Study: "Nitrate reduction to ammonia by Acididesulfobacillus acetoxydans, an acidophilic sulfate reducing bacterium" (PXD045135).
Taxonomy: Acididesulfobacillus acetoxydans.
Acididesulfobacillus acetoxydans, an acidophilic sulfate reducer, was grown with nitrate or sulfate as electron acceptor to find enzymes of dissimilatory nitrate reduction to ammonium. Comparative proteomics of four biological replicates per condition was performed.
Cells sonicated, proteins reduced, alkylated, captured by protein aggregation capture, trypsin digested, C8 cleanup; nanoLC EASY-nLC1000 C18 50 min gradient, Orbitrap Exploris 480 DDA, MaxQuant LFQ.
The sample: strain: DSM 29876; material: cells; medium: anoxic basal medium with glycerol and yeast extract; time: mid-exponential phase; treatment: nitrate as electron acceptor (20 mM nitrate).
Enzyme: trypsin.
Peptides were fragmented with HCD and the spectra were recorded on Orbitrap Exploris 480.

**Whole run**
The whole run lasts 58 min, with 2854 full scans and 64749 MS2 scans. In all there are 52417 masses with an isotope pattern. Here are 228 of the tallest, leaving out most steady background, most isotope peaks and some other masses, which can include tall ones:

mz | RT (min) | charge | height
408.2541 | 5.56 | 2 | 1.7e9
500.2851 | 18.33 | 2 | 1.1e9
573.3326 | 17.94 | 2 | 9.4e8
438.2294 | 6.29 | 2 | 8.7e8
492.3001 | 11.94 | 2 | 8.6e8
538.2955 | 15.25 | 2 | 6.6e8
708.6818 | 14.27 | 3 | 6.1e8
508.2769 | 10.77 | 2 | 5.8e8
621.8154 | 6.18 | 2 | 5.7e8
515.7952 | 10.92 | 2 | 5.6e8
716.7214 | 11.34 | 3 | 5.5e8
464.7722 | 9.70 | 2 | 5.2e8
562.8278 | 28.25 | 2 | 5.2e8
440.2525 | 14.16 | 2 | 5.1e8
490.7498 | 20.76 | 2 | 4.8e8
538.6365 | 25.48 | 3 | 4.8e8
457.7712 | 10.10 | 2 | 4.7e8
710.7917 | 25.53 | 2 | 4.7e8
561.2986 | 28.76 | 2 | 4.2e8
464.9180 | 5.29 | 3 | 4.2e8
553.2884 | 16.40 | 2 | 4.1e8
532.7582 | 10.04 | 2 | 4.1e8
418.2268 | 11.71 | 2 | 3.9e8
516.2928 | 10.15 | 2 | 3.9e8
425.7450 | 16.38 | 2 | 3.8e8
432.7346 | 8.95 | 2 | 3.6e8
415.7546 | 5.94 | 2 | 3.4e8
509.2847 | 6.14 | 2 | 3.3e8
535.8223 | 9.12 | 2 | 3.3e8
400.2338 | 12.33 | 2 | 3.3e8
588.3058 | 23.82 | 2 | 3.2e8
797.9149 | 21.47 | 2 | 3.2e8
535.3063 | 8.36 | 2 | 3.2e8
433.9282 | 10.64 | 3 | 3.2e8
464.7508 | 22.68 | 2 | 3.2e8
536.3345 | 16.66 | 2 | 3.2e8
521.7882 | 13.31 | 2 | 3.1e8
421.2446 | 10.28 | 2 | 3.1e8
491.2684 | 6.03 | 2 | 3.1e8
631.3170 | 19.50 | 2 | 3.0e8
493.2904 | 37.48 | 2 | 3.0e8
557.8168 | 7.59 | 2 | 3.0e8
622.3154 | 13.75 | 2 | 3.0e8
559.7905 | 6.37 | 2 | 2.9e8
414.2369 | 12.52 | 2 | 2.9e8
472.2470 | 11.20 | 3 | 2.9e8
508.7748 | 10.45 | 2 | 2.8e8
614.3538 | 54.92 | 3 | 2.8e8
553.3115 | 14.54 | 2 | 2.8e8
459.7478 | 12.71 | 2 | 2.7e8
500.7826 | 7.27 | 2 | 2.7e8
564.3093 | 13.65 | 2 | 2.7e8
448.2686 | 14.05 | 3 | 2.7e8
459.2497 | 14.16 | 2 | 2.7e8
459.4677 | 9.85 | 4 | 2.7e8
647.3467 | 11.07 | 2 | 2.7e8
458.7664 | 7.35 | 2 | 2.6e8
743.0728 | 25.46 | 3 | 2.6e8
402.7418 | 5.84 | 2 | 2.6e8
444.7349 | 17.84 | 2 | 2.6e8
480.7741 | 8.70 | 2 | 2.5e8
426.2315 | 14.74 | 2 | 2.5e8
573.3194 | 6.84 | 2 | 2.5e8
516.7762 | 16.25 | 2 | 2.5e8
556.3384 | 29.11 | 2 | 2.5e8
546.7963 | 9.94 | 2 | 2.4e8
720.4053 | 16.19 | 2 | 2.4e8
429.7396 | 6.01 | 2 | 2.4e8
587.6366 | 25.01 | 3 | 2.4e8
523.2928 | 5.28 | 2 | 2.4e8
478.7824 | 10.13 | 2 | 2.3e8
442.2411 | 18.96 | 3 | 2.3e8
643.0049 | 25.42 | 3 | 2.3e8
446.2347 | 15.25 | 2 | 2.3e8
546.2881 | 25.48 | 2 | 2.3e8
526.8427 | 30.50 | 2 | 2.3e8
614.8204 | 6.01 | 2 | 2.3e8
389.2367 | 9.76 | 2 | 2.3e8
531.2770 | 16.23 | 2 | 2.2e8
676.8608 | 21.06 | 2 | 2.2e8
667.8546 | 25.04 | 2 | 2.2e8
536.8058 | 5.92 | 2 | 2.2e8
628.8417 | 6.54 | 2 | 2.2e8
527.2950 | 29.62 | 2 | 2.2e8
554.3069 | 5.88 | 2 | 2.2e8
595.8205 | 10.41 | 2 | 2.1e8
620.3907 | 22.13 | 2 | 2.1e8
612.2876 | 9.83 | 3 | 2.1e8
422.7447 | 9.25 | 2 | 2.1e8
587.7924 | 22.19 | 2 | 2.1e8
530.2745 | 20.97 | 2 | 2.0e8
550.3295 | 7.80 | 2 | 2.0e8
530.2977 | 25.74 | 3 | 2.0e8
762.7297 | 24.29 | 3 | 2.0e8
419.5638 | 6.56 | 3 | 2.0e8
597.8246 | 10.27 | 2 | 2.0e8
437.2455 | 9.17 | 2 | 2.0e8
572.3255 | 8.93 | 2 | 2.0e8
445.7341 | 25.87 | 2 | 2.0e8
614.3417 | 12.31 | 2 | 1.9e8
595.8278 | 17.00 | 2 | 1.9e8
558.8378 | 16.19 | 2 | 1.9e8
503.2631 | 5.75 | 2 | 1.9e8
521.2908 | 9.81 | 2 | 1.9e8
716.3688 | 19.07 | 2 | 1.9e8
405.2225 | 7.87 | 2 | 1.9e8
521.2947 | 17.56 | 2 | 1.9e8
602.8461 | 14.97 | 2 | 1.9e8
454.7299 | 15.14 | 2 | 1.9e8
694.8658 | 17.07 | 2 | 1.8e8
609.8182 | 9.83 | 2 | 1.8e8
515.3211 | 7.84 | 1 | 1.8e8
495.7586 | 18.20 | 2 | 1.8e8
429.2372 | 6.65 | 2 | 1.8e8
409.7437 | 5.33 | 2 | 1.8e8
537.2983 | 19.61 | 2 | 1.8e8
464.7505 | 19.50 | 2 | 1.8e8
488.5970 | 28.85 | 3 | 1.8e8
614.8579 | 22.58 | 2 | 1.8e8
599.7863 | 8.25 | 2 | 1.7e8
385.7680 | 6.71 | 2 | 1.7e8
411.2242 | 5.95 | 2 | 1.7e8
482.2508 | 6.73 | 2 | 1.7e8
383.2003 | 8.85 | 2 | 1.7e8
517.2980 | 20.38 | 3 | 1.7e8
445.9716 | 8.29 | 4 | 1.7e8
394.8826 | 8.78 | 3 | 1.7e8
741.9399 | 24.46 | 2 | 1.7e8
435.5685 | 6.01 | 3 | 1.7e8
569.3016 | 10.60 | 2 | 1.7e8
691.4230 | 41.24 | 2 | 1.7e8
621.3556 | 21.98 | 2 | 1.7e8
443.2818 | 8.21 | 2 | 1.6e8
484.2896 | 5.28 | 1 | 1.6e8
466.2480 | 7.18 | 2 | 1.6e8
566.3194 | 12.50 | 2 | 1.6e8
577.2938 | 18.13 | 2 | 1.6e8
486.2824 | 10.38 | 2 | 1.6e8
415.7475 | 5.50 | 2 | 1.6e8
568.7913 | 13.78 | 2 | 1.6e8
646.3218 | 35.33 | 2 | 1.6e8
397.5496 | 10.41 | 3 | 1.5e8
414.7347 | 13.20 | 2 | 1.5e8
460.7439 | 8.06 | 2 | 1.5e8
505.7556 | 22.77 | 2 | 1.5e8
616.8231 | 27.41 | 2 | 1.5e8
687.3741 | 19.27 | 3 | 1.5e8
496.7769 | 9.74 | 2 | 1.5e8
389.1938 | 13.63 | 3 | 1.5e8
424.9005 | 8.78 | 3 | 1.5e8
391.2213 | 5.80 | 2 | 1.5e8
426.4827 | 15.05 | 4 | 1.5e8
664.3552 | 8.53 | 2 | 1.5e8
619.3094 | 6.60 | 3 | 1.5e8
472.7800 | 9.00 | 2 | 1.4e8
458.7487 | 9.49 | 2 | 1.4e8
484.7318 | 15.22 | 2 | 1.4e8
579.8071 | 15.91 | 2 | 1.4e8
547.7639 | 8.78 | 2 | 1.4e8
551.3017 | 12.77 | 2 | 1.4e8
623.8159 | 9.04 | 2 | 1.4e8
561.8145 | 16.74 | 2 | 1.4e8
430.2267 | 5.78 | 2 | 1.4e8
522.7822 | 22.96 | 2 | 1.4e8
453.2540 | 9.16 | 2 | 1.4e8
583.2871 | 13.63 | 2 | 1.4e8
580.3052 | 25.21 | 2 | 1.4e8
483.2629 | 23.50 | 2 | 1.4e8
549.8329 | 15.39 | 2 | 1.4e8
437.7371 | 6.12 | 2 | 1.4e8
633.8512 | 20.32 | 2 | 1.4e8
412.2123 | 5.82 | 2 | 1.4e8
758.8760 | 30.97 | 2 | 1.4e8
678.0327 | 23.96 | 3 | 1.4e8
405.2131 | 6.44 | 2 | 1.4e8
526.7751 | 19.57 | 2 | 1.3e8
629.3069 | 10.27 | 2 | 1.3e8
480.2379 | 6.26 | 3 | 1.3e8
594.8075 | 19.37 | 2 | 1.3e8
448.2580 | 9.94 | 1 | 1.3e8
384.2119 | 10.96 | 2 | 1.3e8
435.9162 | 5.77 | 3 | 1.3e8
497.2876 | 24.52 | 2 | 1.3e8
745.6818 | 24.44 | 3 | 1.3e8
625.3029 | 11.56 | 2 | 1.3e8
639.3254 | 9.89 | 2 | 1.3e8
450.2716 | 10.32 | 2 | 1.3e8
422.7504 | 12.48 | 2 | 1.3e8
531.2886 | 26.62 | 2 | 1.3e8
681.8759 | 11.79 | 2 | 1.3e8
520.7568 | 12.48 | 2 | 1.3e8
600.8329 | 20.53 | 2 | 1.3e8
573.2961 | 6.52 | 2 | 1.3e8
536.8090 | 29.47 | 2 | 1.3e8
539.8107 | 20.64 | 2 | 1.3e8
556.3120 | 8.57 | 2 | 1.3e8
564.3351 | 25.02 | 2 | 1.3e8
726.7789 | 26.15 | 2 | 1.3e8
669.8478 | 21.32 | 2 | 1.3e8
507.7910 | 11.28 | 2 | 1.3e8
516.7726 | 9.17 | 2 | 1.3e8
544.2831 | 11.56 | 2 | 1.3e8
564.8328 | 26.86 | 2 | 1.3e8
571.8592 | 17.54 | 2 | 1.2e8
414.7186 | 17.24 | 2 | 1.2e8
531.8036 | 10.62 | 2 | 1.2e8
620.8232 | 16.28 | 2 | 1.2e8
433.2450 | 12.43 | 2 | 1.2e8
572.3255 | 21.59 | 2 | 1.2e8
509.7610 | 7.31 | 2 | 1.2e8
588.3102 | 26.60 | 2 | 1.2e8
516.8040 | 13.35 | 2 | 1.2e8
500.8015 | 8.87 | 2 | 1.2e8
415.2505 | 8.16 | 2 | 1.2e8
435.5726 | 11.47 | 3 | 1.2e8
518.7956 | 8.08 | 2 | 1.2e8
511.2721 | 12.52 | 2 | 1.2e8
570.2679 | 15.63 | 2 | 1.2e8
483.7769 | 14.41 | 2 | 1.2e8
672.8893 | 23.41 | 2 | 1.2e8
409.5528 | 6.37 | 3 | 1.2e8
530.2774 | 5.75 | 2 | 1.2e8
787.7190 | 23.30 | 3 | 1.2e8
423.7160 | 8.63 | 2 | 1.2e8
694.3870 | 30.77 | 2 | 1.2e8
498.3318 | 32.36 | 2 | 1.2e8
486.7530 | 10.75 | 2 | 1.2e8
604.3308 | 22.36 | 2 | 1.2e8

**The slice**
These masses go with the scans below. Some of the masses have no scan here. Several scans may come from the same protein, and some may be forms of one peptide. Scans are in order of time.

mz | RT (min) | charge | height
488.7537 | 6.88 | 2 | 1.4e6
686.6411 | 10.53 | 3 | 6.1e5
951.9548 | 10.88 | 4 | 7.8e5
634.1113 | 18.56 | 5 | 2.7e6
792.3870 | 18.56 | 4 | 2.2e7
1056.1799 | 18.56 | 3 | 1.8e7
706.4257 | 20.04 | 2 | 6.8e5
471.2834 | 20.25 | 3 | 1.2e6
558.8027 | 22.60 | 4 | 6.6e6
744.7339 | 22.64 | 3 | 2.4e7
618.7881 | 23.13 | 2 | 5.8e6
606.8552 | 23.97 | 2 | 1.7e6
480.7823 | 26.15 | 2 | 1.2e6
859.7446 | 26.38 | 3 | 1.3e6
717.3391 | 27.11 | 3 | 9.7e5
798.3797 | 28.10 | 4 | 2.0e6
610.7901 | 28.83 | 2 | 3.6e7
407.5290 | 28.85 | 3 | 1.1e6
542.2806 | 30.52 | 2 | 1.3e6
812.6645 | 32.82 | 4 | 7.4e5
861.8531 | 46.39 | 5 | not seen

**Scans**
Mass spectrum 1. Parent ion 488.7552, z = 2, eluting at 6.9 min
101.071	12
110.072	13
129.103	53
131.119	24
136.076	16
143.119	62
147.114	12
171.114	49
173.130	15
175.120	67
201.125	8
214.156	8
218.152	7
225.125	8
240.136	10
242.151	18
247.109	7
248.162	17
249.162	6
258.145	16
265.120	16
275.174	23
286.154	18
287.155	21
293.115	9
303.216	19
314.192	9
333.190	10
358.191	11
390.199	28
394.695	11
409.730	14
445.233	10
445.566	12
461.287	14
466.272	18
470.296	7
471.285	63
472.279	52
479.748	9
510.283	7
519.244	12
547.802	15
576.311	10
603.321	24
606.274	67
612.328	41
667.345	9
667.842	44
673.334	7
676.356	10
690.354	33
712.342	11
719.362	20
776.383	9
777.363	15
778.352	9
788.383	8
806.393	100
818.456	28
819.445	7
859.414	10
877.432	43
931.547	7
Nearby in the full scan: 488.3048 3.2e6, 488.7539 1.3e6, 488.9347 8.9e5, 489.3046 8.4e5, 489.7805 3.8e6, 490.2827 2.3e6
Peptide matches:
  VASLSEDGAK (0.99)
Marked peaks:
101.071	12	none
110.072	13	none
129.103	53	y1-H2O
131.119	24	none
136.076	16	none
143.119	62	a2
147.114	12	y1
171.114	49	b2
173.130	15	none
175.120	67	none
201.125	8	y2-NH3
214.156	8	none
218.152	7	y2
225.125	8	none
240.136	10	b3-H2O
242.151	18	none
247.109	7	none
248.162	17	none
249.162	6	none
258.145	16	b3
265.120	16	none
275.174	23	y3
286.154	18	none
287.155	21	none
293.115	9	none
303.216	19	none
314.192	9	none
333.190	10	none
358.191	11	none
390.199	28	y4
394.695	11	y8-H2O++
409.730	14	none
445.233	10	none
445.566	12	none
461.287	14	none
466.272	18	none
470.296	7	none
471.285	63	none
472.279	52	none
479.748	9	prec-H2O++
510.283	7	none
519.244	12	y5
547.802	15	none
576.311	10	none
603.321	24	none
606.274	67	y6
612.328	41	none
667.345	9	none
667.842	44	none
673.334	7	none
676.356	10	none
690.354	33	none
712.342	11	none
719.362	20	y7
776.383	9	none
777.363	15	none
778.352	9	none
788.383	8	y8-H2O
806.393	100	y8
818.456	28	none
819.445	7	none
859.414	10	y9-H2O
877.432	43	y9
931.547	7	none
Looks chimeric with: LQEYIKNDKTGR, 3+, precursor 488.93. Ions: y1 at 175.120 | b2 at 242.151 | y3 at 333.190 | y4 at 461.287 | y5 at 576.311 | y6 at 690.354 | y7 at 818.456

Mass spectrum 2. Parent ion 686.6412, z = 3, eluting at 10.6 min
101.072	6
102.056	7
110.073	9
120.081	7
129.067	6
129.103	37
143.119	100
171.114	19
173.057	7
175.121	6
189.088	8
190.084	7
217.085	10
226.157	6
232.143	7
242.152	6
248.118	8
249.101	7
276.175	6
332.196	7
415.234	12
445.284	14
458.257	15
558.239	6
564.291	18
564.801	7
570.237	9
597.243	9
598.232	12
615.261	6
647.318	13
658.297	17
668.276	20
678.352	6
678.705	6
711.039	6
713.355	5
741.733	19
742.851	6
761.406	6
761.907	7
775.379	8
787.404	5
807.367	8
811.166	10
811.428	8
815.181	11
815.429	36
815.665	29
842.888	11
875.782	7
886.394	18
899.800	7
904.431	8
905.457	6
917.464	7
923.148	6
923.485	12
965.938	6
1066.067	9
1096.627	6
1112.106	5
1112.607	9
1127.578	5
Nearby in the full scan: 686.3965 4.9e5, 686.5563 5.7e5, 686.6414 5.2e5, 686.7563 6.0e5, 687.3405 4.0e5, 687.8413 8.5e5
Peptide matches:
  GAGTSAEETTQVEQGTGAEGR and a sodium ion in place of a proton (+21.982 Da), position not fixed by the fragments (0.40)
Marked peaks:
101.072	6	a2
102.056	7	immonium E
110.073	9	none
120.081	7	none
129.067	6	b2
129.103	37	none
143.119	100	none
171.114	19	none
173.057	7	none
175.121	6	y1
189.088	8	none
190.084	7	none
217.085	10	none
226.157	6	none
232.143	7	y2
242.152	6	none
248.118	8	none
249.101	7	none
276.175	6	none
332.196	7	none
415.234	12	none
445.284	14	none
458.257	15	none
558.239	6	none
564.291	18	none
564.801	7	none
570.237	9	none
597.243	9	none
598.232	12	none
615.261	6	none
647.318	13	y7
658.297	17	none
668.276	20	none
678.352	6	none
678.705	6	none
711.039	6	none
713.355	5	none
741.733	19	none
742.851	6	none
761.406	6	none
761.907	7	none
775.379	8	y8
787.404	5	none
807.367	8	y15++
811.166	10	none
811.428	8	none
815.181	11	none
815.429	36	none
815.665	29	none
842.888	11	y16++
875.782	7	none
886.394	18	y17++
899.800	7	none
904.431	8	y9
905.457	6	none
917.464	7	none
923.148	6	none
923.485	12	none
965.938	6	none
1066.067	9	none
1096.627	6	none
1112.106	5	none
1112.607	9	none
1127.578	5	none

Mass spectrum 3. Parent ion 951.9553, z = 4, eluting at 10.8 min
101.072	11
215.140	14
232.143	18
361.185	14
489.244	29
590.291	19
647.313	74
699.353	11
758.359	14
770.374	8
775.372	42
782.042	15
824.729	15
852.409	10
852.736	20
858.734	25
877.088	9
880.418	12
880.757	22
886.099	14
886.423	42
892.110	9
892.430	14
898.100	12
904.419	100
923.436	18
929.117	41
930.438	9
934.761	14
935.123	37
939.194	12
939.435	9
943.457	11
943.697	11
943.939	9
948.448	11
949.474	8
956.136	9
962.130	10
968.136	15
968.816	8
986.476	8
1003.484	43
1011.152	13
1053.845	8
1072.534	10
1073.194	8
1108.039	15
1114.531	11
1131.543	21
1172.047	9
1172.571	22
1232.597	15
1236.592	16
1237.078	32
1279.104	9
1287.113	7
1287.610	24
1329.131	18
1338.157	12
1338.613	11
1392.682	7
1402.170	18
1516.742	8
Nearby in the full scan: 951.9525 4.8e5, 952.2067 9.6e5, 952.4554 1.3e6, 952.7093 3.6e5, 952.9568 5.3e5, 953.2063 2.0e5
Peptide matches:
  ELGGNGRKEAGQAQMNKGAGTSAEETTQVEQGTGAEGR (0.90)
Marked peaks:
101.072	11	immonium Q
215.140	14	a2
232.143	18	y2
361.185	14	y3
489.244	29	y5
590.291	19	y6
647.313	74	y7
699.353	11	none
758.359	14	none
770.374	8	none
775.372	42	y8
782.042	15	none
824.729	15	b25+++
852.409	10	none
852.736	20	none
858.734	25	none
877.088	9	none
880.418	12	none
880.757	22	none
886.099	14	none
886.423	42	none
892.110	9	none
892.430	14	none
898.100	12	none
904.419	100	y9
923.436	18	none
929.117	41	none
930.438	9	none
934.761	14	none
935.123	37	none
939.194	12	none
939.435	9	none
943.457	11	none
943.697	11	none
943.939	9	none
948.448	11	none
949.474	8	b19++
956.136	9	none
962.130	10	none
968.136	15	none
968.816	8	none
986.476	8	none
1003.484	43	y10
1011.152	13	none
1053.845	8	none
1072.534	10	none
1073.194	8	none
1108.039	15	none
1114.531	11	y11-NH3
1131.543	21	y11
1172.047	9	none
1172.571	22	none
1232.597	15	y12
1236.592	16	b25++
1237.078	32	none
1279.104	9	none
1287.113	7	b26++
1287.610	24	none
1329.131	18	b27-NH3++
1338.157	12	none
1338.613	11	none
1392.682	7	none
1402.170	18	none
1516.742	8	none

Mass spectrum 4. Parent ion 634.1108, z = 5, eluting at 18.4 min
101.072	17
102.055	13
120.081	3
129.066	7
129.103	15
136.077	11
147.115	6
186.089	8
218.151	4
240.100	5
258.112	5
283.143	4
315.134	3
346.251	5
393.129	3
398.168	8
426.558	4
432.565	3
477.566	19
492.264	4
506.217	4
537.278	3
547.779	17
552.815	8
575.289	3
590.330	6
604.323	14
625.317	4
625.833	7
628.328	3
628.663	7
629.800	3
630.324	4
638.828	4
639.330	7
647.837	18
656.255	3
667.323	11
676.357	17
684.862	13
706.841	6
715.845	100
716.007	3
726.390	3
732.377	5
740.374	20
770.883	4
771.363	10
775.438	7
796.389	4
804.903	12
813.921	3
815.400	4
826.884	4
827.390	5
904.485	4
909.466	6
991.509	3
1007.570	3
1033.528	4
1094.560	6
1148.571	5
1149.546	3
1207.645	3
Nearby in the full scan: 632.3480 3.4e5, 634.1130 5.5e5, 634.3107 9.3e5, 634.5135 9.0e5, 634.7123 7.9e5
Peptide matches:
  YGKFHYLGQLSGQEQPGQDEEVSQDKAK (0.99)
Marked peaks:
101.072	17	immonium Q
102.055	13	immonium E
120.081	3	immonium F
129.066	7	none
129.103	15	y1-H2O
136.077	11	immonium Y
147.115	6	y1
186.089	8	int GQ
218.151	4	y2
240.100	5	int QE-H2O
258.112	5	int QE
283.143	4	int QPG
315.134	3	int GQE
346.251	5	y3
393.129	3	none
398.168	8	int PGQD
426.558	4	none
432.565	3	none
477.566	19	y13+++
492.264	4	none
506.217	4	none
537.278	3	none
547.779	17	b9++
552.815	8	none
575.289	3	none
590.330	6	none
604.323	14	b10++
625.317	4	none
625.833	7	none
628.328	3	none
628.663	7	none
629.800	3	y11-H2O++
630.324	4	none
638.828	4	b11-H2O++
639.330	7	b11-NH3++
647.837	18	b11++
656.255	3	int PGQDEE
667.323	11	y12++
676.357	17	y6
684.862	13	none
706.841	6	y13-H2O++
715.845	100	y13++
716.007	3	none
726.390	3	none
732.377	5	none
740.374	20	b13++
770.883	4	y14-H2O++
771.363	10	y14-NH3++
775.438	7	y7
796.389	4	b6
804.903	12	b14++
813.921	3	none
815.400	4	none
826.884	4	none
827.390	5	none
904.485	4	y8
909.466	6	b7
991.509	3	none
1007.570	3	none
1033.528	4	y9
1094.560	6	b9
1148.571	5	y10
1149.546	3	none
1207.645	3	b10

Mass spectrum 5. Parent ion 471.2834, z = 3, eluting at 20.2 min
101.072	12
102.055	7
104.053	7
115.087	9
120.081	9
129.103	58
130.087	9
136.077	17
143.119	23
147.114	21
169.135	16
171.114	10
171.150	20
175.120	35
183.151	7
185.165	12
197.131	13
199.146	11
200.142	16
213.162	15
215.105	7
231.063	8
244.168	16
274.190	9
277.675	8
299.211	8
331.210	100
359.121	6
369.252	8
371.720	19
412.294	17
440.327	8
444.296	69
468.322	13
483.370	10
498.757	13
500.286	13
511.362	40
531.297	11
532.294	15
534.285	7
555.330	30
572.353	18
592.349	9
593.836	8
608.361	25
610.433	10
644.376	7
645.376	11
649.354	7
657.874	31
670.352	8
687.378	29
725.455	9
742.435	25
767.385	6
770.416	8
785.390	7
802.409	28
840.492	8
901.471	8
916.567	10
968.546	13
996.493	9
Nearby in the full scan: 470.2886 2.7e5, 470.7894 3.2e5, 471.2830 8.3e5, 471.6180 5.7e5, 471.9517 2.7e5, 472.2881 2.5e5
Peptide matches:
  AKVLVVDDQLGVR (0.98)
Marked peaks:
101.072	12	immonium Q
102.055	7	none
104.053	7	none
115.087	9	none
120.081	9	none
129.103	58	none
130.087	9	none
136.077	17	none
143.119	23	int LG-CO
147.114	21	none
169.135	16	none
171.114	10	int LG
171.150	20	int VV-CO
175.120	35	y1
183.151	7	none
185.165	12	int VL-CO
197.131	13	none
199.146	11	int VV
200.142	16	b2
213.162	15	int VL
215.105	7	int VD
231.063	8	int DD
244.168	16	none
274.190	9	y2
277.675	8	none
299.211	8	b3
331.210	100	y3
359.121	6	int DDQ
369.252	8	none
371.720	19	none
412.294	17	b4
440.327	8	int KVLV
444.296	69	y4
468.322	13	none
483.370	10	a5
498.757	13	none
500.286	13	none
511.362	40	b5
531.297	11	none
532.294	15	none
534.285	7	none
555.330	30	y5-NH3
572.353	18	y5
592.349	9	none
593.836	8	none
608.361	25	none
610.433	10	b6
644.376	7	none
645.376	11	none
649.354	7	none
657.874	31	none
670.352	8	y6-NH3
687.378	29	y6
725.455	9	b7
742.435	25	none
767.385	6	none
770.416	8	none
785.390	7	y7-NH3
802.409	28	y7
840.492	8	b8
901.471	8	y8
916.567	10	none
968.546	13	b9
996.493	9	none

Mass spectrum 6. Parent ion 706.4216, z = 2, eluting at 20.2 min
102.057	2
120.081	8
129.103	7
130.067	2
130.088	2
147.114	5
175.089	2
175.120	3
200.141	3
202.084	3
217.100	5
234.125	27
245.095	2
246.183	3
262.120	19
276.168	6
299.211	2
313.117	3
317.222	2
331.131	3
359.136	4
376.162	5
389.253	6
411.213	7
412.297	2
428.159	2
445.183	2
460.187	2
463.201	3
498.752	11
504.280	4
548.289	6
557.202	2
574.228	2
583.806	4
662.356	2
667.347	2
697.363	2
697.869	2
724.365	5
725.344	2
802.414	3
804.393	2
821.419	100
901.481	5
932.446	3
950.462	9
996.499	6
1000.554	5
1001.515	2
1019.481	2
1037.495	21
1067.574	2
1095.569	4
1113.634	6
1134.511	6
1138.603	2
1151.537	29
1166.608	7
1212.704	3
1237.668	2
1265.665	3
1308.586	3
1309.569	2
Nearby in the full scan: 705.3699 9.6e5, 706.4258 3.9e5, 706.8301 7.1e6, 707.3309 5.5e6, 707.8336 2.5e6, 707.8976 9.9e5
The same neutral mass as scan 5, at another charge and at about the same time. Recurring here: that scan's b2, b3, b4, y1, y7 and y8.
Peptide matches:
  AKVLVVDDQLGVR (0.90)
Marked peaks:
102.057	2	none
120.081	8	none
129.103	7	none
130.067	2	none
130.088	2	none
147.114	5	none
175.089	2	none
175.120	3	y1
200.141	3	b2
202.084	3	none
217.100	5	none
234.125	27	none
245.095	2	none
246.183	3	none
262.120	19	none
276.168	6	none
299.211	2	b3
313.117	3	none
317.222	2	none
331.131	3	none
359.136	4	none
376.162	5	none
389.253	6	none
411.213	7	none
412.297	2	b4
428.159	2	none
445.183	2	none
460.187	2	none
463.201	3	none
498.752	11	none
504.280	4	none
548.289	6	none
557.202	2	none
574.228	2	none
583.806	4	none
662.356	2	none
667.347	2	none
697.363	2	none
697.869	2	none
724.365	5	none
725.344	2	none
802.414	3	y7
804.393	2	none
821.419	100	none
901.481	5	y8
932.446	3	none
950.462	9	none
996.499	6	none
1000.554	5	y9
1001.515	2	none
1019.481	2	none
1037.495	21	none
1067.574	2	none
1095.569	4	none
1113.634	6	y10
1134.511	6	none
1138.603	2	none
1151.537	29	none
1166.608	7	none
1212.704	3	y11
1237.668	2	none
1265.665	3	none
1308.586	3	none
1309.569	2	none
Looks chimeric with: NFNSEPGYDLTR, 2+, precursor 706.83. Ions: b2 at 262.120 | y2 at 276.168 | b3 at 376.162 | y3 at 389.253 | b4 at 463.201 | y4 at 504.280 | y5 at 667.347 | y6 at 724.365 | y7 at 821.419 | y8 at 950.462 | y9 at 1037.495 | y10 at 1151.537

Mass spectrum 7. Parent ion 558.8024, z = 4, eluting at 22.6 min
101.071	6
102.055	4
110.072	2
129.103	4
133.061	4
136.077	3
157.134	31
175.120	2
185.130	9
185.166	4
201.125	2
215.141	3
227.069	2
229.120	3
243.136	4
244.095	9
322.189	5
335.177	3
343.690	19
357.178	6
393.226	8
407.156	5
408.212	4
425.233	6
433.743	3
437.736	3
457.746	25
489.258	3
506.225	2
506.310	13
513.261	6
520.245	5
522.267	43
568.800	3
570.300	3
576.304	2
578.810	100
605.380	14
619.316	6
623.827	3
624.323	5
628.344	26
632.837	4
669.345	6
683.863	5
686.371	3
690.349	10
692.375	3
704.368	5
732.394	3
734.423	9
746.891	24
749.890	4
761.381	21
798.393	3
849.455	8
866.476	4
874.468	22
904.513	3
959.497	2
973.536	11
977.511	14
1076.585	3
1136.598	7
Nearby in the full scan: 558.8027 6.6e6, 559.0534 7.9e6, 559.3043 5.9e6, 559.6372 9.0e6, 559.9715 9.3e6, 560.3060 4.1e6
Peptide matches:
  AIHALVEDQVLEVEPGRNSR (0.99)
Marked peaks:
101.071	6	immonium Q
102.055	4	immonium E
110.072	2	immonium H
129.103	4	none
133.061	4	none
136.077	3	none
157.134	31	a2
175.120	2	y1
185.130	9	b2
185.166	4	none
201.125	2	int VE-CO
215.141	3	int LE-CO
227.069	2	none
229.120	3	int VE
243.136	4	int LE
244.095	9	int DQ
322.189	5	b3
335.177	3	y6-NH3++
343.690	19	y6++
357.178	6	none
393.226	8	b4
407.156	5	none
408.212	4	y7++
425.233	6	b8++
433.743	3	none
437.736	3	none
457.746	25	y8++
489.258	3	b9++
506.225	2	none
506.310	13	b5
513.261	6	y9-H2O++
520.245	5	none
522.267	43	y9++
568.800	3	none
570.300	3	y10-NH3++
576.304	2	y15+++
578.810	100	y10++
605.380	14	b6
619.316	6	none
623.827	3	none
624.323	5	none
628.344	26	y11++
632.837	4	none
669.345	6	y6-NH3
683.863	5	y12-NH3++
686.371	3	y6
690.349	10	none
692.375	3	y12++
704.368	5	none
732.394	3	none
734.423	9	b7
746.891	24	none
749.890	4	y13++
761.381	21	none
798.393	3	y7-NH3
849.455	8	b8
866.476	4	none
874.468	22	none
904.513	3	none
959.497	2	b9-H2O
973.536	11	none
977.511	14	b9
1076.585	3	b10
1136.598	7	none
Looks chimeric with: AILDQYVIGQDDAKK, 3+, precursor 559.64. Ions: b6 at 704.368 | y7 at 761.381 | y8 at 874.468 | b9 at 973.536 | y10 at 1136.598

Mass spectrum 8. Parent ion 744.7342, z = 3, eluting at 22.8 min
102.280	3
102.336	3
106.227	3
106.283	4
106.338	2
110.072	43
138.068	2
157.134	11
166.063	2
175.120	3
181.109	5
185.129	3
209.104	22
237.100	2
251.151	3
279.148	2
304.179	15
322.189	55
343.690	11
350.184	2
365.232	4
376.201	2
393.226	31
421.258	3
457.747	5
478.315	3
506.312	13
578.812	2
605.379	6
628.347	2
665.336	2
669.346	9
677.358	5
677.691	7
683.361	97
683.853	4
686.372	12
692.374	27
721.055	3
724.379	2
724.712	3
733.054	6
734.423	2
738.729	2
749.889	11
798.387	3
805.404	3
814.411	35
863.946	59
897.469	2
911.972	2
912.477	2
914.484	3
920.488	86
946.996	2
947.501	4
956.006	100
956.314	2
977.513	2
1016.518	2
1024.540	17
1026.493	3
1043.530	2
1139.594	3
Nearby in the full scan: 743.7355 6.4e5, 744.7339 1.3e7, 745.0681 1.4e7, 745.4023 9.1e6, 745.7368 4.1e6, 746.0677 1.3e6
Same neutral mass as scan 7, at another charge and at about the same time. The peaks in common include scan 7's y1, y6, y6++, y8++, y10++, y11++, y12++ and y13++.
Peptide matches:
  AIHALVEDQVLEVEPGRNSR (0.99)
Marked peaks:
102.280	3	none
102.336	3	none
106.227	3	none
106.283	4	none
106.338	2	none
110.072	43	immonium H
138.068	2	none
157.134	11	a2
166.063	2	none
175.120	3	y1
181.109	5	int HA-CO
185.129	3	b2
209.104	22	int HA
237.100	2	none
251.151	3	int IH
279.148	2	none
304.179	15	b3-H2O
322.189	55	b3
343.690	11	y6++
350.184	2	none
365.232	4	a4
376.201	2	none
393.226	31	b4
421.258	3	int HALV
457.747	5	y8++
478.315	3	a5
506.312	13	b5
578.812	2	y10++
605.379	6	b6
628.347	2	y11++
665.336	2	none
669.346	9	y6-NH3
677.358	5	none
677.691	7	none
683.361	97	y18+++
683.853	4	none
686.372	12	y6
692.374	27	y12++
721.055	3	y19+++
724.379	2	none
724.712	3	none
733.054	6	none
734.423	2	b7
738.729	2	prec-H2O+++
749.889	11	y13++
798.387	3	y7-NH3
805.404	3	y14-H2O++
814.411	35	y14++
863.946	59	y15++
897.469	2	none
911.972	2	y16-NH3++
912.477	2	y16-NH3++ 13C
914.484	3	y8
920.488	86	y16++
946.996	2	y17-H2O++
947.501	4	y17-NH3++
956.006	100	y17++
956.314	2	none
977.513	2	b9
1016.518	2	none
1024.540	17	y18++
1026.493	3	y9-NH3
1043.530	2	y9
1139.594	3	y10-NH3

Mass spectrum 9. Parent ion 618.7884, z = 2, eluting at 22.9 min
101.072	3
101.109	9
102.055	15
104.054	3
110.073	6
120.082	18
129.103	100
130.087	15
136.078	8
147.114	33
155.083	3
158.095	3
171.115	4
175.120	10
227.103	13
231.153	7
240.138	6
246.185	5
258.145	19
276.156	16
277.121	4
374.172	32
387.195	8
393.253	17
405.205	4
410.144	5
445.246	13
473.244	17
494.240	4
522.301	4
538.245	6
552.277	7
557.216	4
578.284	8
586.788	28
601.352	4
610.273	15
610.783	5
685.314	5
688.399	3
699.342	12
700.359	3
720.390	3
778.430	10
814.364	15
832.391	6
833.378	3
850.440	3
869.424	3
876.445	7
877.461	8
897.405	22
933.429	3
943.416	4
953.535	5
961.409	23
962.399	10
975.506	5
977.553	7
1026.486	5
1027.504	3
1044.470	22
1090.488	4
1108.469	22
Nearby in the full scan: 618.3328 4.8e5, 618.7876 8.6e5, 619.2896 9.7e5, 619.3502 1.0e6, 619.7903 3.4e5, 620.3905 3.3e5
Peptide matches:
  KFM[Oxidation]DFFEEK (0.99)
Marked peaks:
101.072	3	none
101.109	9	a1
102.055	15	immonium E
104.054	3	immonium M
110.073	6	none
120.082	18	immonium F
129.103	100	y1-H2O
130.087	15	y1-NH3
136.078	8	none
147.114	33	y1
155.083	3	none
158.095	3	none
171.115	4	none
175.120	10	none
227.103	13	none
231.153	7	none
240.138	6	none
246.185	5	none
258.145	19	y2-H2O
276.156	16	y2
277.121	4	none
374.172	32	none
387.195	8	y3-H2O
393.253	17	none
405.205	4	y3
410.144	5	none
445.246	13	none
473.244	17	none
494.240	4	none
522.301	4	none
538.245	6	b4
552.277	7	y4
557.216	4	none
578.284	8	none
586.788	28	prec-CH4SO++
601.352	4	none
610.273	15	prec-NH3++
610.783	5	none
685.314	5	b5
688.399	3	none
699.342	12	y5
700.359	3	none
720.390	3	none
778.430	10	none
814.364	15	y6
832.391	6	b6
833.378	3	none
850.440	3	none
869.424	3	none
876.445	7	none
877.461	8	none
897.405	22	y7-CH4SO
933.429	3	a7
943.416	4	b7-H2O
953.535	5	none
961.409	23	b7
962.399	10	none
975.506	5	none
977.553	7	none
1026.486	5	none
1027.504	3	none
1044.470	22	y8-CH4SO
1090.488	4	none
1108.469	22	y8

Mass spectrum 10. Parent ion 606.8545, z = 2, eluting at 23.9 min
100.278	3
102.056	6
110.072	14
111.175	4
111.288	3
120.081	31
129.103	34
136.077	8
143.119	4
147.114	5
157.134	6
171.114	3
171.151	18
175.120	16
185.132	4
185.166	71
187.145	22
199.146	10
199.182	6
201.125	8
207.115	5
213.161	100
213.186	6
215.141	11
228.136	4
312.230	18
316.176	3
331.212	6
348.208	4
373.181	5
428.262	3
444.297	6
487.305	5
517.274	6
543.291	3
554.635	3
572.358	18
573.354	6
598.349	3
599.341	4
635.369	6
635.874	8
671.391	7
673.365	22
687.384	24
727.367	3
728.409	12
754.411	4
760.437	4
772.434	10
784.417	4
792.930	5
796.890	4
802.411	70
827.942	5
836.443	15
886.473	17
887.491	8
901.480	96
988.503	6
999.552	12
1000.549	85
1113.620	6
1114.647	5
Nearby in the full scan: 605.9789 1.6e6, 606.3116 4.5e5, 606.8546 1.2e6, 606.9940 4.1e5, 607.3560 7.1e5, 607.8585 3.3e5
Compared with scan 5, the neutral mass is about 199.13 Da lighter. Shared peaks include that scan's y1, y3, y4, y5, y6, y7 and y8. Shifted by that mass: that scan's b4 to 213.161 (b2 here), b5 to 312.230 (b3 here).
Peptide matches:
  VLVVDDQLGVR (0.99)
Marked peaks:
100.278	3	none
102.056	6	none
110.072	14	none
111.175	4	none
111.288	3	none
120.081	31	none
129.103	34	none
136.077	8	none
143.119	4	int LG-CO
147.114	5	none
157.134	6	none
171.114	3	int LG
171.151	18	int VV-CO
175.120	16	y1
185.132	4	none
185.166	71	a2
187.145	22	none
199.146	10	int VV
199.182	6	none
201.125	8	none
207.115	5	none
213.161	100	b2
213.186	6	none
215.141	11	none
228.136	4	none
312.230	18	b3
316.176	3	none
331.212	6	y3
348.208	4	none
373.181	5	none
428.262	3	none
444.297	6	y4
487.305	5	none
517.274	6	none
543.291	3	none
554.635	3	none
572.358	18	y5
573.354	6	none
598.349	3	none
599.341	4	none
635.369	6	none
635.874	8	none
671.391	7	none
673.365	22	none
687.384	24	y6
727.367	3	none
728.409	12	none
754.411	4	none
760.437	4	none
772.434	10	none
784.417	4	none
792.930	5	none
796.890	4	none
802.411	70	y7
827.942	5	none
836.443	15	none
886.473	17	none
887.491	8	none
901.480	96	y8
988.503	6	none
999.552	12	none
1000.549	85	y9
1113.620	6	none
1114.647	5	none

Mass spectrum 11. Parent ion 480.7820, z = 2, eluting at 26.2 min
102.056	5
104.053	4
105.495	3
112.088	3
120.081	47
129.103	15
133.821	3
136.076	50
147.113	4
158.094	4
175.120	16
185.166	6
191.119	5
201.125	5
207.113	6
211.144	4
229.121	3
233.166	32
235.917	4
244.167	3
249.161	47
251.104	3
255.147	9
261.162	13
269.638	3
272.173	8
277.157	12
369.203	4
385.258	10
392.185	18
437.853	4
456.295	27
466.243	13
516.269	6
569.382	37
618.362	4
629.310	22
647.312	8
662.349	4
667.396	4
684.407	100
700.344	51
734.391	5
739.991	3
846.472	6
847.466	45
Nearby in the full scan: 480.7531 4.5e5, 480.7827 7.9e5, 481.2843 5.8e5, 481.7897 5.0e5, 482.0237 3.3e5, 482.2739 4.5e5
Peptide matches:
  IYDLALPR (0.99)
Marked peaks:
102.056	5	none
104.053	4	none
105.495	3	none
112.088	3	immonium R-NH3
120.081	47	none
129.103	15	none
133.821	3	none
136.076	50	immonium Y
147.113	4	none
158.094	4	y1-NH3
175.120	16	y1
185.166	6	none
191.119	5	none
201.125	5	int DL-CO
207.113	6	none
211.144	4	int LP
229.121	3	int DL
233.166	32	none
235.917	4	none
244.167	3	none
249.161	47	a2
251.104	3	none
255.147	9	y2-NH3
261.162	13	none
269.638	3	none
272.173	8	y2
277.157	12	b2
369.203	4	none
385.258	10	y3
392.185	18	b3
437.853	4	none
456.295	27	y4
466.243	13	none
516.269	6	none
569.382	37	y5
618.362	4	none
629.310	22	none
647.312	8	none
662.349	4	none
667.396	4	none
684.407	100	y6
700.344	51	none
734.391	5	none
739.991	3	none
846.472	6	none
847.466	45	y7

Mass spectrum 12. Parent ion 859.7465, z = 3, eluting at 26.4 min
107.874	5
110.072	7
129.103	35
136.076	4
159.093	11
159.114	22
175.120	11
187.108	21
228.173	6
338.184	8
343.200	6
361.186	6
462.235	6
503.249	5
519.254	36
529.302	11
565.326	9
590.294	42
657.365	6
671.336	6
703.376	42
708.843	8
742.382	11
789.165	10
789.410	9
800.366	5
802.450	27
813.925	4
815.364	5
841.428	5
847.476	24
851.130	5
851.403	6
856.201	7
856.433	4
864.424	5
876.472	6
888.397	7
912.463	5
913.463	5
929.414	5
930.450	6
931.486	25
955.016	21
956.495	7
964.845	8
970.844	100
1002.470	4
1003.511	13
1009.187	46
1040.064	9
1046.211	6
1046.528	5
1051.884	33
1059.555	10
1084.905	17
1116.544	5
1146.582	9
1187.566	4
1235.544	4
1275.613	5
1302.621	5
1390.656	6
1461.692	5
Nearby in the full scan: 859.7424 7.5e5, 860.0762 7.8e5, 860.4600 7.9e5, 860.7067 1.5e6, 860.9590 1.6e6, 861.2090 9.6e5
Peptide matches:
  AKESSPAASTWADESQEVLAGTGER (0.99)
Marked peaks:
107.874	5	none
110.072	7	none
129.103	35	none
136.076	4	none
159.093	11	immonium W
159.114	22	none
175.120	11	y1
187.108	21	none
228.173	6	none
338.184	8	none
343.200	6	int LAGT
361.186	6	y3
462.235	6	y4
503.249	5	b5
519.254	36	y5
529.302	11	none
565.326	9	none
590.294	42	y6
657.365	6	none
671.336	6	b7
703.376	42	y7
708.843	8	none
742.382	11	b8
789.165	10	none
789.410	9	none
800.366	5	none
802.450	27	y8
813.925	4	none
815.364	5	b16-NH3++
841.428	5	none
847.476	24	none
851.130	5	none
851.403	6	none
856.201	7	none
856.433	4	none
864.424	5	none
876.472	6	none
888.397	7	b17++
912.463	5	b10-H2O
913.463	5	y9-H2O
929.414	5	b18-NH3++
930.450	6	b10
931.486	25	y9
955.016	21	none
956.495	7	none
964.845	8	none
970.844	100	none
1002.470	4	none
1003.511	13	none
1009.187	46	none
1040.064	9	none
1046.211	6	none
1046.528	5	none
1051.884	33	none
1059.555	10	y10
1084.905	17	none
1116.544	5	b11
1146.582	9	y11
1187.566	4	b12
1235.544	4	none
1275.613	5	y12
1302.621	5	b13
1390.656	6	y13
1461.692	5	y14

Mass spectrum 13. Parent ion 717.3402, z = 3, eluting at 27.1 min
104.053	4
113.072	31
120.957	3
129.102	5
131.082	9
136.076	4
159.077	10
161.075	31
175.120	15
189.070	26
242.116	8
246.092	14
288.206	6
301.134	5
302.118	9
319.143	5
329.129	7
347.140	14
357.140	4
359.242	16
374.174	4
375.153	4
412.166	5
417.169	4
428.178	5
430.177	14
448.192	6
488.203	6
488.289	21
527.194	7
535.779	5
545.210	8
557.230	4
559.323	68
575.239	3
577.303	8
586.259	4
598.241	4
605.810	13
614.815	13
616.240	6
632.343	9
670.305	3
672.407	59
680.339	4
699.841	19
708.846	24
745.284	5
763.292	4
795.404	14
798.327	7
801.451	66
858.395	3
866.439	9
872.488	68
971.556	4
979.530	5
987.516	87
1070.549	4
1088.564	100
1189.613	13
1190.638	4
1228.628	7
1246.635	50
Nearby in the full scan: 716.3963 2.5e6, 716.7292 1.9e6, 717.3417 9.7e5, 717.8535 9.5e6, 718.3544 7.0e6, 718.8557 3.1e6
Peptide matches:
  AQM[Oxidation]HQGEPFELAYSEIQR (0.90)
Marked peaks:
104.053	4	immonium M
113.072	31	none
120.957	3	none
129.102	5	none
131.082	9	none
136.076	4	immonium Y
159.077	10	none
161.075	31	none
175.120	15	y1
189.070	26	none
242.116	8	none
246.092	14	none
288.206	6	none
301.134	5	none
302.118	9	none
319.143	5	a3
329.129	7	b3-H2O
347.140	14	b3
357.140	4	none
359.242	16	none
374.174	4	none
375.153	4	none
412.166	5	none
417.169	4	none
428.178	5	none
430.177	14	none
448.192	6	b8++
488.203	6	none
488.289	21	none
527.194	7	none
535.779	5	none
545.210	8	none
557.230	4	none
559.323	68	none
575.239	3	none
577.303	8	none
586.259	4	none
598.241	4	none
605.810	13	none
614.815	13	none
616.240	6	none
632.343	9	y5
670.305	3	none
672.407	59	none
680.339	4	none
699.841	19	none
708.846	24	none
745.284	5	none
763.292	4	none
795.404	14	y6
798.327	7	b7
801.451	66	none
858.395	3	none
866.439	9	y7
872.488	68	none
971.556	4	none
979.530	5	y8
987.516	87	none
1070.549	4	none
1088.564	100	none
1189.613	13	none
1190.638	4	none
1228.628	7	none
1246.635	50	none
Looks chimeric with: GMGTTDAEIAEALR, 2+, precursor 717.85. Ions: b2 at 189.070 | b3 at 246.092 | y2 at 288.206 | y3 at 359.242 | y4 at 488.289 | y5 at 559.323 | y6 at 672.407 | y7 at 801.451 | y8 at 872.488 | y9 at 987.516 | y10 at 1088.564 | y11 at 1189.613 | y12 at 1246.635

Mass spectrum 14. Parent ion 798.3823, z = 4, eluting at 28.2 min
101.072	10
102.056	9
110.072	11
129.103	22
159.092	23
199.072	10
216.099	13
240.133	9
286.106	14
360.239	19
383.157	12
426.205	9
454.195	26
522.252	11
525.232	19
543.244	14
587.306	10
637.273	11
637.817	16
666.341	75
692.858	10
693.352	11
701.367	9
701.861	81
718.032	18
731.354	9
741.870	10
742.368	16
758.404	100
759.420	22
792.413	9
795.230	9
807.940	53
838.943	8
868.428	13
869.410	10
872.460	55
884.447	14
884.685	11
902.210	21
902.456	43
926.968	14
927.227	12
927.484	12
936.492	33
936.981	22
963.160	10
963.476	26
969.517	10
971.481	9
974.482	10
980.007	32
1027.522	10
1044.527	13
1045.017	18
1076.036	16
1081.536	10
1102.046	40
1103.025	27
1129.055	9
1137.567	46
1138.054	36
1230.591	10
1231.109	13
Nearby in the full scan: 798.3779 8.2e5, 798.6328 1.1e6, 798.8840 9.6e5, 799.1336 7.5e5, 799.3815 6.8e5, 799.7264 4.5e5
Peptide matches:
  ESSPAASTWADESQEVLAGTGERELGGN[Deamidated]GRK (0.95)
Marked peaks:
101.072	10	immonium Q
102.056	9	a1
110.072	11	none
129.103	22	y1-H2O
159.092	23	y4+++
199.072	10	b2-H2O
216.099	13	int SQ
240.133	9	none
286.106	14	b3-H2O
360.239	19	y3
383.157	12	b4-H2O
426.205	9	none
454.195	26	b5-H2O
522.252	11	none
525.232	19	b6-H2O
543.244	14	b6
587.306	10	y11++
637.273	11	none
637.817	16	none
666.341	75	y13++
692.858	10	y14-H2O++
693.352	11	y14-NH3++
701.367	9	none
701.861	81	y14++
718.032	18	none
731.354	9	none
741.870	10	none
742.368	16	none
758.404	100	y15++
759.420	22	none
792.413	9	none
795.230	9	none
807.940	53	y16++
838.943	8	none
868.428	13	none
869.410	10	none
872.460	55	y17++
884.447	14	none
884.685	11	none
902.210	21	none
902.456	43	none
926.968	14	none
927.227	12	none
927.484	12	y18-H2O++
936.492	33	y18++
936.981	22	none
963.160	10	none
963.476	26	none
969.517	10	none
971.481	9	y19-NH3++
974.482	10	none
980.007	32	y19++
1027.522	10	none
1044.527	13	y20++
1045.017	18	none
1076.036	16	none
1081.536	10	none
1102.046	40	y21++
1103.025	27	none
1129.055	9	y22-NH3++
1137.567	46	y22++
1138.054	36	none
1230.591	10	y23++
1231.109	13	none

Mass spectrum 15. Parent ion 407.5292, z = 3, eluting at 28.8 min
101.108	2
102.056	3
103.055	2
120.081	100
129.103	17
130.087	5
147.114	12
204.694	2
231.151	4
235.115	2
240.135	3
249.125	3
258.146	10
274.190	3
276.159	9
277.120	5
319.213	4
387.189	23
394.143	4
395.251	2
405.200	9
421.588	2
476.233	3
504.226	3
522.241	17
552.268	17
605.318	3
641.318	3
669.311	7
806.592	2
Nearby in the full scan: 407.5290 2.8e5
Against scan 9, the neutral mass is about 16.00 Da lighter. The peaks in common include that scan's y1, y2, y3 and y4. Shifted by that mass: that scan's b4 to 522.241, b5 to 669.311.
Peptide matches:
  KFMDFFEEK (0.99)
Marked peaks:
101.108	2	a1
102.056	3	immonium E
103.055	2	none
120.081	100	immonium F
129.103	17	y1-H2O
130.087	5	y1-NH3
147.114	12	y1
204.694	2	none
231.151	4	none
235.115	2	none
240.135	3	none
249.125	3	int FE-CO
258.146	10	y2-H2O
274.190	3	none
276.159	9	y2
277.120	5	int FE
319.213	4	none
387.189	23	y3-H2O
394.143	4	int FMD
395.251	2	none
405.200	9	y3
421.588	2	none
476.233	3	none
504.226	3	b4-H2O
522.241	17	b4
552.268	17	y4
605.318	3	none
641.318	3	a5
669.311	7	b5
806.592	2	none

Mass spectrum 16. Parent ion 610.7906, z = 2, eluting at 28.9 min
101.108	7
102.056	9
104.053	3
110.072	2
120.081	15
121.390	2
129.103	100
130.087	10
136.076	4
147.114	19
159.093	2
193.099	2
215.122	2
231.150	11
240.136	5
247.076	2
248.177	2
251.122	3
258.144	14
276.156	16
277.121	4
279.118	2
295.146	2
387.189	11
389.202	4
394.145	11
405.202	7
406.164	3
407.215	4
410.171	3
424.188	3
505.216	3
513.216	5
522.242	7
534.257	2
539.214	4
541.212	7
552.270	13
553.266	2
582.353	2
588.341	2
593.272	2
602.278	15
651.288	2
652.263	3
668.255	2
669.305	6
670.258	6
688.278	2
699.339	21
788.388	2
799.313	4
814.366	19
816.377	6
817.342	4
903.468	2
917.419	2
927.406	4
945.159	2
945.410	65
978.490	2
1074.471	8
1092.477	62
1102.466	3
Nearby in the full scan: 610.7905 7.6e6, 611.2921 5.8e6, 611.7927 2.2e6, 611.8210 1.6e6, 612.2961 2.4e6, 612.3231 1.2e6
Same neutral mass as scan 15, at another charge and at about the same time. Shared peaks include that scan's b4, b5, y1, y2, y3 and y4.
Peptide matches:
  KFMDFFEEK (0.99)
Marked peaks:
101.108	7	a1
102.056	9	immonium E
104.053	3	immonium M
110.072	2	none
120.081	15	immonium F
121.390	2	none
129.103	100	y1-H2O
130.087	10	y1-NH3
136.076	4	none
147.114	19	y1
159.093	2	none
193.099	2	none
215.122	2	none
231.150	11	none
240.136	5	none
247.076	2	int MD
248.177	2	a2
251.122	3	int FM-CO
258.144	14	y2-H2O
276.156	16	y2
277.121	4	int FE
279.118	2	int FM
295.146	2	int FF
387.189	11	y3-H2O
389.202	4	b3-H2O
394.145	11	int FMD
405.202	7	y3
406.164	3	int FEE
407.215	4	b3
410.171	3	int DFF
424.188	3	int FFE
505.216	3	b4-NH3
513.216	5	none
522.242	7	b4
534.257	2	y4-H2O
539.214	4	int DFFE
541.212	7	int FMDF
552.270	13	y4
553.266	2	none
582.353	2	none
588.341	2	none
593.272	2	none
602.278	15	prec-NH3++
651.288	2	b5-H2O
652.263	3	none
668.255	2	none
669.305	6	b5
670.258	6	none
688.278	2	none
699.339	21	y5
788.388	2	a6
799.313	4	none
814.366	19	y6
816.377	6	b6
817.342	4	none
903.468	2	none
917.419	2	none
927.406	4	b7-H2O
945.159	2	none
945.410	65	b7
978.490	2	none
1074.471	8	b8
1092.477	62	y8
1102.466	3	none

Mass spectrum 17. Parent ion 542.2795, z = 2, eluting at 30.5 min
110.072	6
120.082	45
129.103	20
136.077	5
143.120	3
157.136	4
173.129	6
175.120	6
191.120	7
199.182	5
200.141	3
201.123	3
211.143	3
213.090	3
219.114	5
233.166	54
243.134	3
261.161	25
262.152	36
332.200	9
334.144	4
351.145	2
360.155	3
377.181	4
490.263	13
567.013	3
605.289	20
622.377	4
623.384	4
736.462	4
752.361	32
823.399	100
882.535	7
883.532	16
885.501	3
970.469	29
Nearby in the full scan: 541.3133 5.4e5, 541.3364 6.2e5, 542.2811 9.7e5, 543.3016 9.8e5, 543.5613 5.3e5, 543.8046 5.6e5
Peptide matches:
  IFAFDIDSR (0.99)
Marked peaks:
110.072	6	none
120.082	45	immonium F
129.103	20	none
136.077	5	none
143.120	3	none
157.136	4	none
173.129	6	none
175.120	6	y1
191.120	7	int FA-CO
199.182	5	none
200.141	3	none
201.123	3	none
211.143	3	none
213.090	3	none
219.114	5	int FA
233.166	54	a2
243.134	3	none
261.161	25	b2
262.152	36	y2
332.200	9	b3
334.144	4	int AFD
351.145	2	none
360.155	3	y3-NH3
377.181	4	y3
490.263	13	y4
567.013	3	none
605.289	20	y5
622.377	4	none
623.384	4	none
736.462	4	none
752.361	32	y6
823.399	100	y7
882.535	7	none
883.532	16	none
885.501	3	none
970.469	29	y8

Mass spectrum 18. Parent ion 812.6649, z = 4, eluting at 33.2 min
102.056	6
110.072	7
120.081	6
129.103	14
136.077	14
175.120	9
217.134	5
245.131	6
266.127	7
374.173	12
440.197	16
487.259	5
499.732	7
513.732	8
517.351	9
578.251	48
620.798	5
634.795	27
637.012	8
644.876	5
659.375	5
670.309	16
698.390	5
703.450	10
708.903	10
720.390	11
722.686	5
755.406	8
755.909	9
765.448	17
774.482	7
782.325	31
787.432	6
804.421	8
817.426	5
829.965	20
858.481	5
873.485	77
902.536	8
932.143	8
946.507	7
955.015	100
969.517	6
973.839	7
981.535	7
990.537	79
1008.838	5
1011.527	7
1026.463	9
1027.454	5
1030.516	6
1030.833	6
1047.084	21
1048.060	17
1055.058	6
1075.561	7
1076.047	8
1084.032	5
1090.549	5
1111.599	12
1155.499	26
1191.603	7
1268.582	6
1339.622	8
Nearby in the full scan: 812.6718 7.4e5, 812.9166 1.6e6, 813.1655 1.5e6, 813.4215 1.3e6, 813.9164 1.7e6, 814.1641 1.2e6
Peptide matches:
  AQMHQGEPFELAYSEIQRETGAASVTLKR (0.99)
Marked peaks:
102.056	6	immonium E
110.072	7	immonium H
120.081	6	immonium F
129.103	14	none
136.077	14	immonium Y
175.120	9	y1
217.134	5	int PF-CO
245.131	6	int PF
266.127	7	int HQ
374.173	12	int EPF
440.197	16	b8++
487.259	5	int PFEL
499.732	7	none
513.732	8	b9++
517.351	9	y4
578.251	48	b10++
620.798	5	none
634.795	27	b11++
637.012	8	y17+++
644.876	5	y12++
659.375	5	none
670.309	16	b12++
698.390	5	y19+++
703.450	10	y6
708.903	10	y13++
720.390	11	none
722.686	5	none
755.406	8	none
755.909	9	none
765.448	17	y14++
774.482	7	y7
782.325	31	b7
787.432	6	none
804.421	8	none
817.426	5	none
829.965	20	y15++
858.481	5	none
873.485	77	y16++
902.536	8	none
932.143	8	none
946.507	7	y17-NH3++
955.015	100	y17++
969.517	6	none
973.839	7	none
981.535	7	y18-H2O++
990.537	79	y18++
1008.838	5	none
1011.527	7	none
1026.463	9	b9
1027.454	5	none
1030.516	6	none
1030.833	6	none
1047.084	21	y19++
1048.060	17	none
1055.058	6	none
1075.561	7	none
1076.047	8	none
1084.032	5	none
1090.549	5	none
1111.599	12	y20++
1155.499	26	b10
1191.603	7	none
1268.582	6	b11
1339.622	8	b12

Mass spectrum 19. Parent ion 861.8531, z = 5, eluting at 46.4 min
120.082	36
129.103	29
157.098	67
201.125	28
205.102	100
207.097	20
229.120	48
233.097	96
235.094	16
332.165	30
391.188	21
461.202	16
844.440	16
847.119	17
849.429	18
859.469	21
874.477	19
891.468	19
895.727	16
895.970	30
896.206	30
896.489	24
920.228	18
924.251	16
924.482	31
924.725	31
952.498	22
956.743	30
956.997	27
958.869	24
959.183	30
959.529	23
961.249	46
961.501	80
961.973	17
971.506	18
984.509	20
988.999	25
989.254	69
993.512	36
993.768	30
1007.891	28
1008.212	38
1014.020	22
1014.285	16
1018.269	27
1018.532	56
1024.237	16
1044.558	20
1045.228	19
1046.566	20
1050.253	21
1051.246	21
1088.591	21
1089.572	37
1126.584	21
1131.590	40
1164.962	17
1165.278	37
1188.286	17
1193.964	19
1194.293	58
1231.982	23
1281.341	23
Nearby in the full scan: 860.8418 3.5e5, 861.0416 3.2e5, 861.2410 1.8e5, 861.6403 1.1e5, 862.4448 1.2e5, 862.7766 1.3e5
Peptide matches: no reliable match

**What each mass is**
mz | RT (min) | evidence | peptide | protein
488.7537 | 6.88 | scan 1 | VASLSEDGAK | Uncharacterized protein (A0A8S0WFQ9)
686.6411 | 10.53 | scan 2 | GAGTSAEETTQVEQGTGAEGR + a sodium ion in place of a proton (+21.982 Da) (site open) (only a guess) | Uncharacterized protein (A0A8S0WFQ9), if the peptide is right
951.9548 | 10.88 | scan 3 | ELGGNGRKEAGQAQMNKGAGTSAEETTQVEQGTGAEGR | Uncharacterized protein (A0A8S0WFQ9)
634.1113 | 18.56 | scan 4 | YGKFHYLGQLSGQEQPGQDEEVSQDKAK | Uncharacterized protein (A0A8S0WFQ9)
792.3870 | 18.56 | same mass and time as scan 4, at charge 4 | YGKFHYLGQLSGQEQPGQDEEVSQDKAK | Uncharacterized protein (A0A8S0WFQ9)
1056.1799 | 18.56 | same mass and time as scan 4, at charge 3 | YGKFHYLGQLSGQEQPGQDEEVSQDKAK | Uncharacterized protein (A0A8S0WFQ9)
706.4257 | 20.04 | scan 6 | AKVLVVDDQLGVR | Stage 0 sporulation protein A homolog (A0A8S0VVL3)
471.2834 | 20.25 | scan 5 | AKVLVVDDQLGVR | Stage 0 sporulation protein A homolog (A0A8S0VVL3)
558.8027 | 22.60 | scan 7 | AIHALVEDQVLEVEPGRNSR | Uncharacterized protein (A0A8S0WFQ9)
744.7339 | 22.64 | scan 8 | AIHALVEDQVLEVEPGRNSR | Uncharacterized protein (A0A8S0WFQ9)
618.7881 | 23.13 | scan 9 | KFM[Oxidation]DFFEEK | Uncharacterized protein (A0A8S0WFQ9)
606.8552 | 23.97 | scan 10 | VLVVDDQLGVR | Stage 0 sporulation protein A homolog (A0A8S0VVL3)
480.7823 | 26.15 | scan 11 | IYDLALPR | Heavy-metal chelation domain protein (A0A8S0WAA8)
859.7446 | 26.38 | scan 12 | AKESSPAASTWADESQEVLAGTGER | Uncharacterized protein (A0A8S0WFQ9)
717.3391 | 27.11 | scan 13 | AQM[Oxidation]HQGEPFELAYSEIQR | Uncharacterized protein (A0A8S0WFQ9)
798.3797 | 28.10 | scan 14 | ESSPAASTWADESQEVLAGTGERELGGN[Deamidated]GRK | Uncharacterized protein (A0A8S0WFQ9)
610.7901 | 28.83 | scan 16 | KFMDFFEEK | Uncharacterized protein (A0A8S0WFQ9)
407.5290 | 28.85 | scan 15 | KFMDFFEEK | Uncharacterized protein (A0A8S0WFQ9)
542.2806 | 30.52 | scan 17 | IFAFDIDSR | Alcohol dehydrogenase GroES-like domain protein (A0A8S0Y2J9)
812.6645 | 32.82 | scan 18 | AQMHQGEPFELAYSEIQRETGAASVTLKR | Uncharacterized protein (A0A8S0WFQ9)
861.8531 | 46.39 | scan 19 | unlabelled | -

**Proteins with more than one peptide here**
- Scans 1, 3, 4, 7, 8, 9, 12, 13, 14, 15, 16 and 18: 9 peptides of Uncharacterized protein (DEACI_1926, A0A8S0WFQ9). These scans cover residues 10-166 of its 223 residues. Scan 2 may belong here too.
- Scans 5, 6 and 10: 2 peptides of Stage 0 sporulation protein A homolog (DEACI_0380, A0A8S0VVL3). These scans cover residues 2-14 of its 128 residues.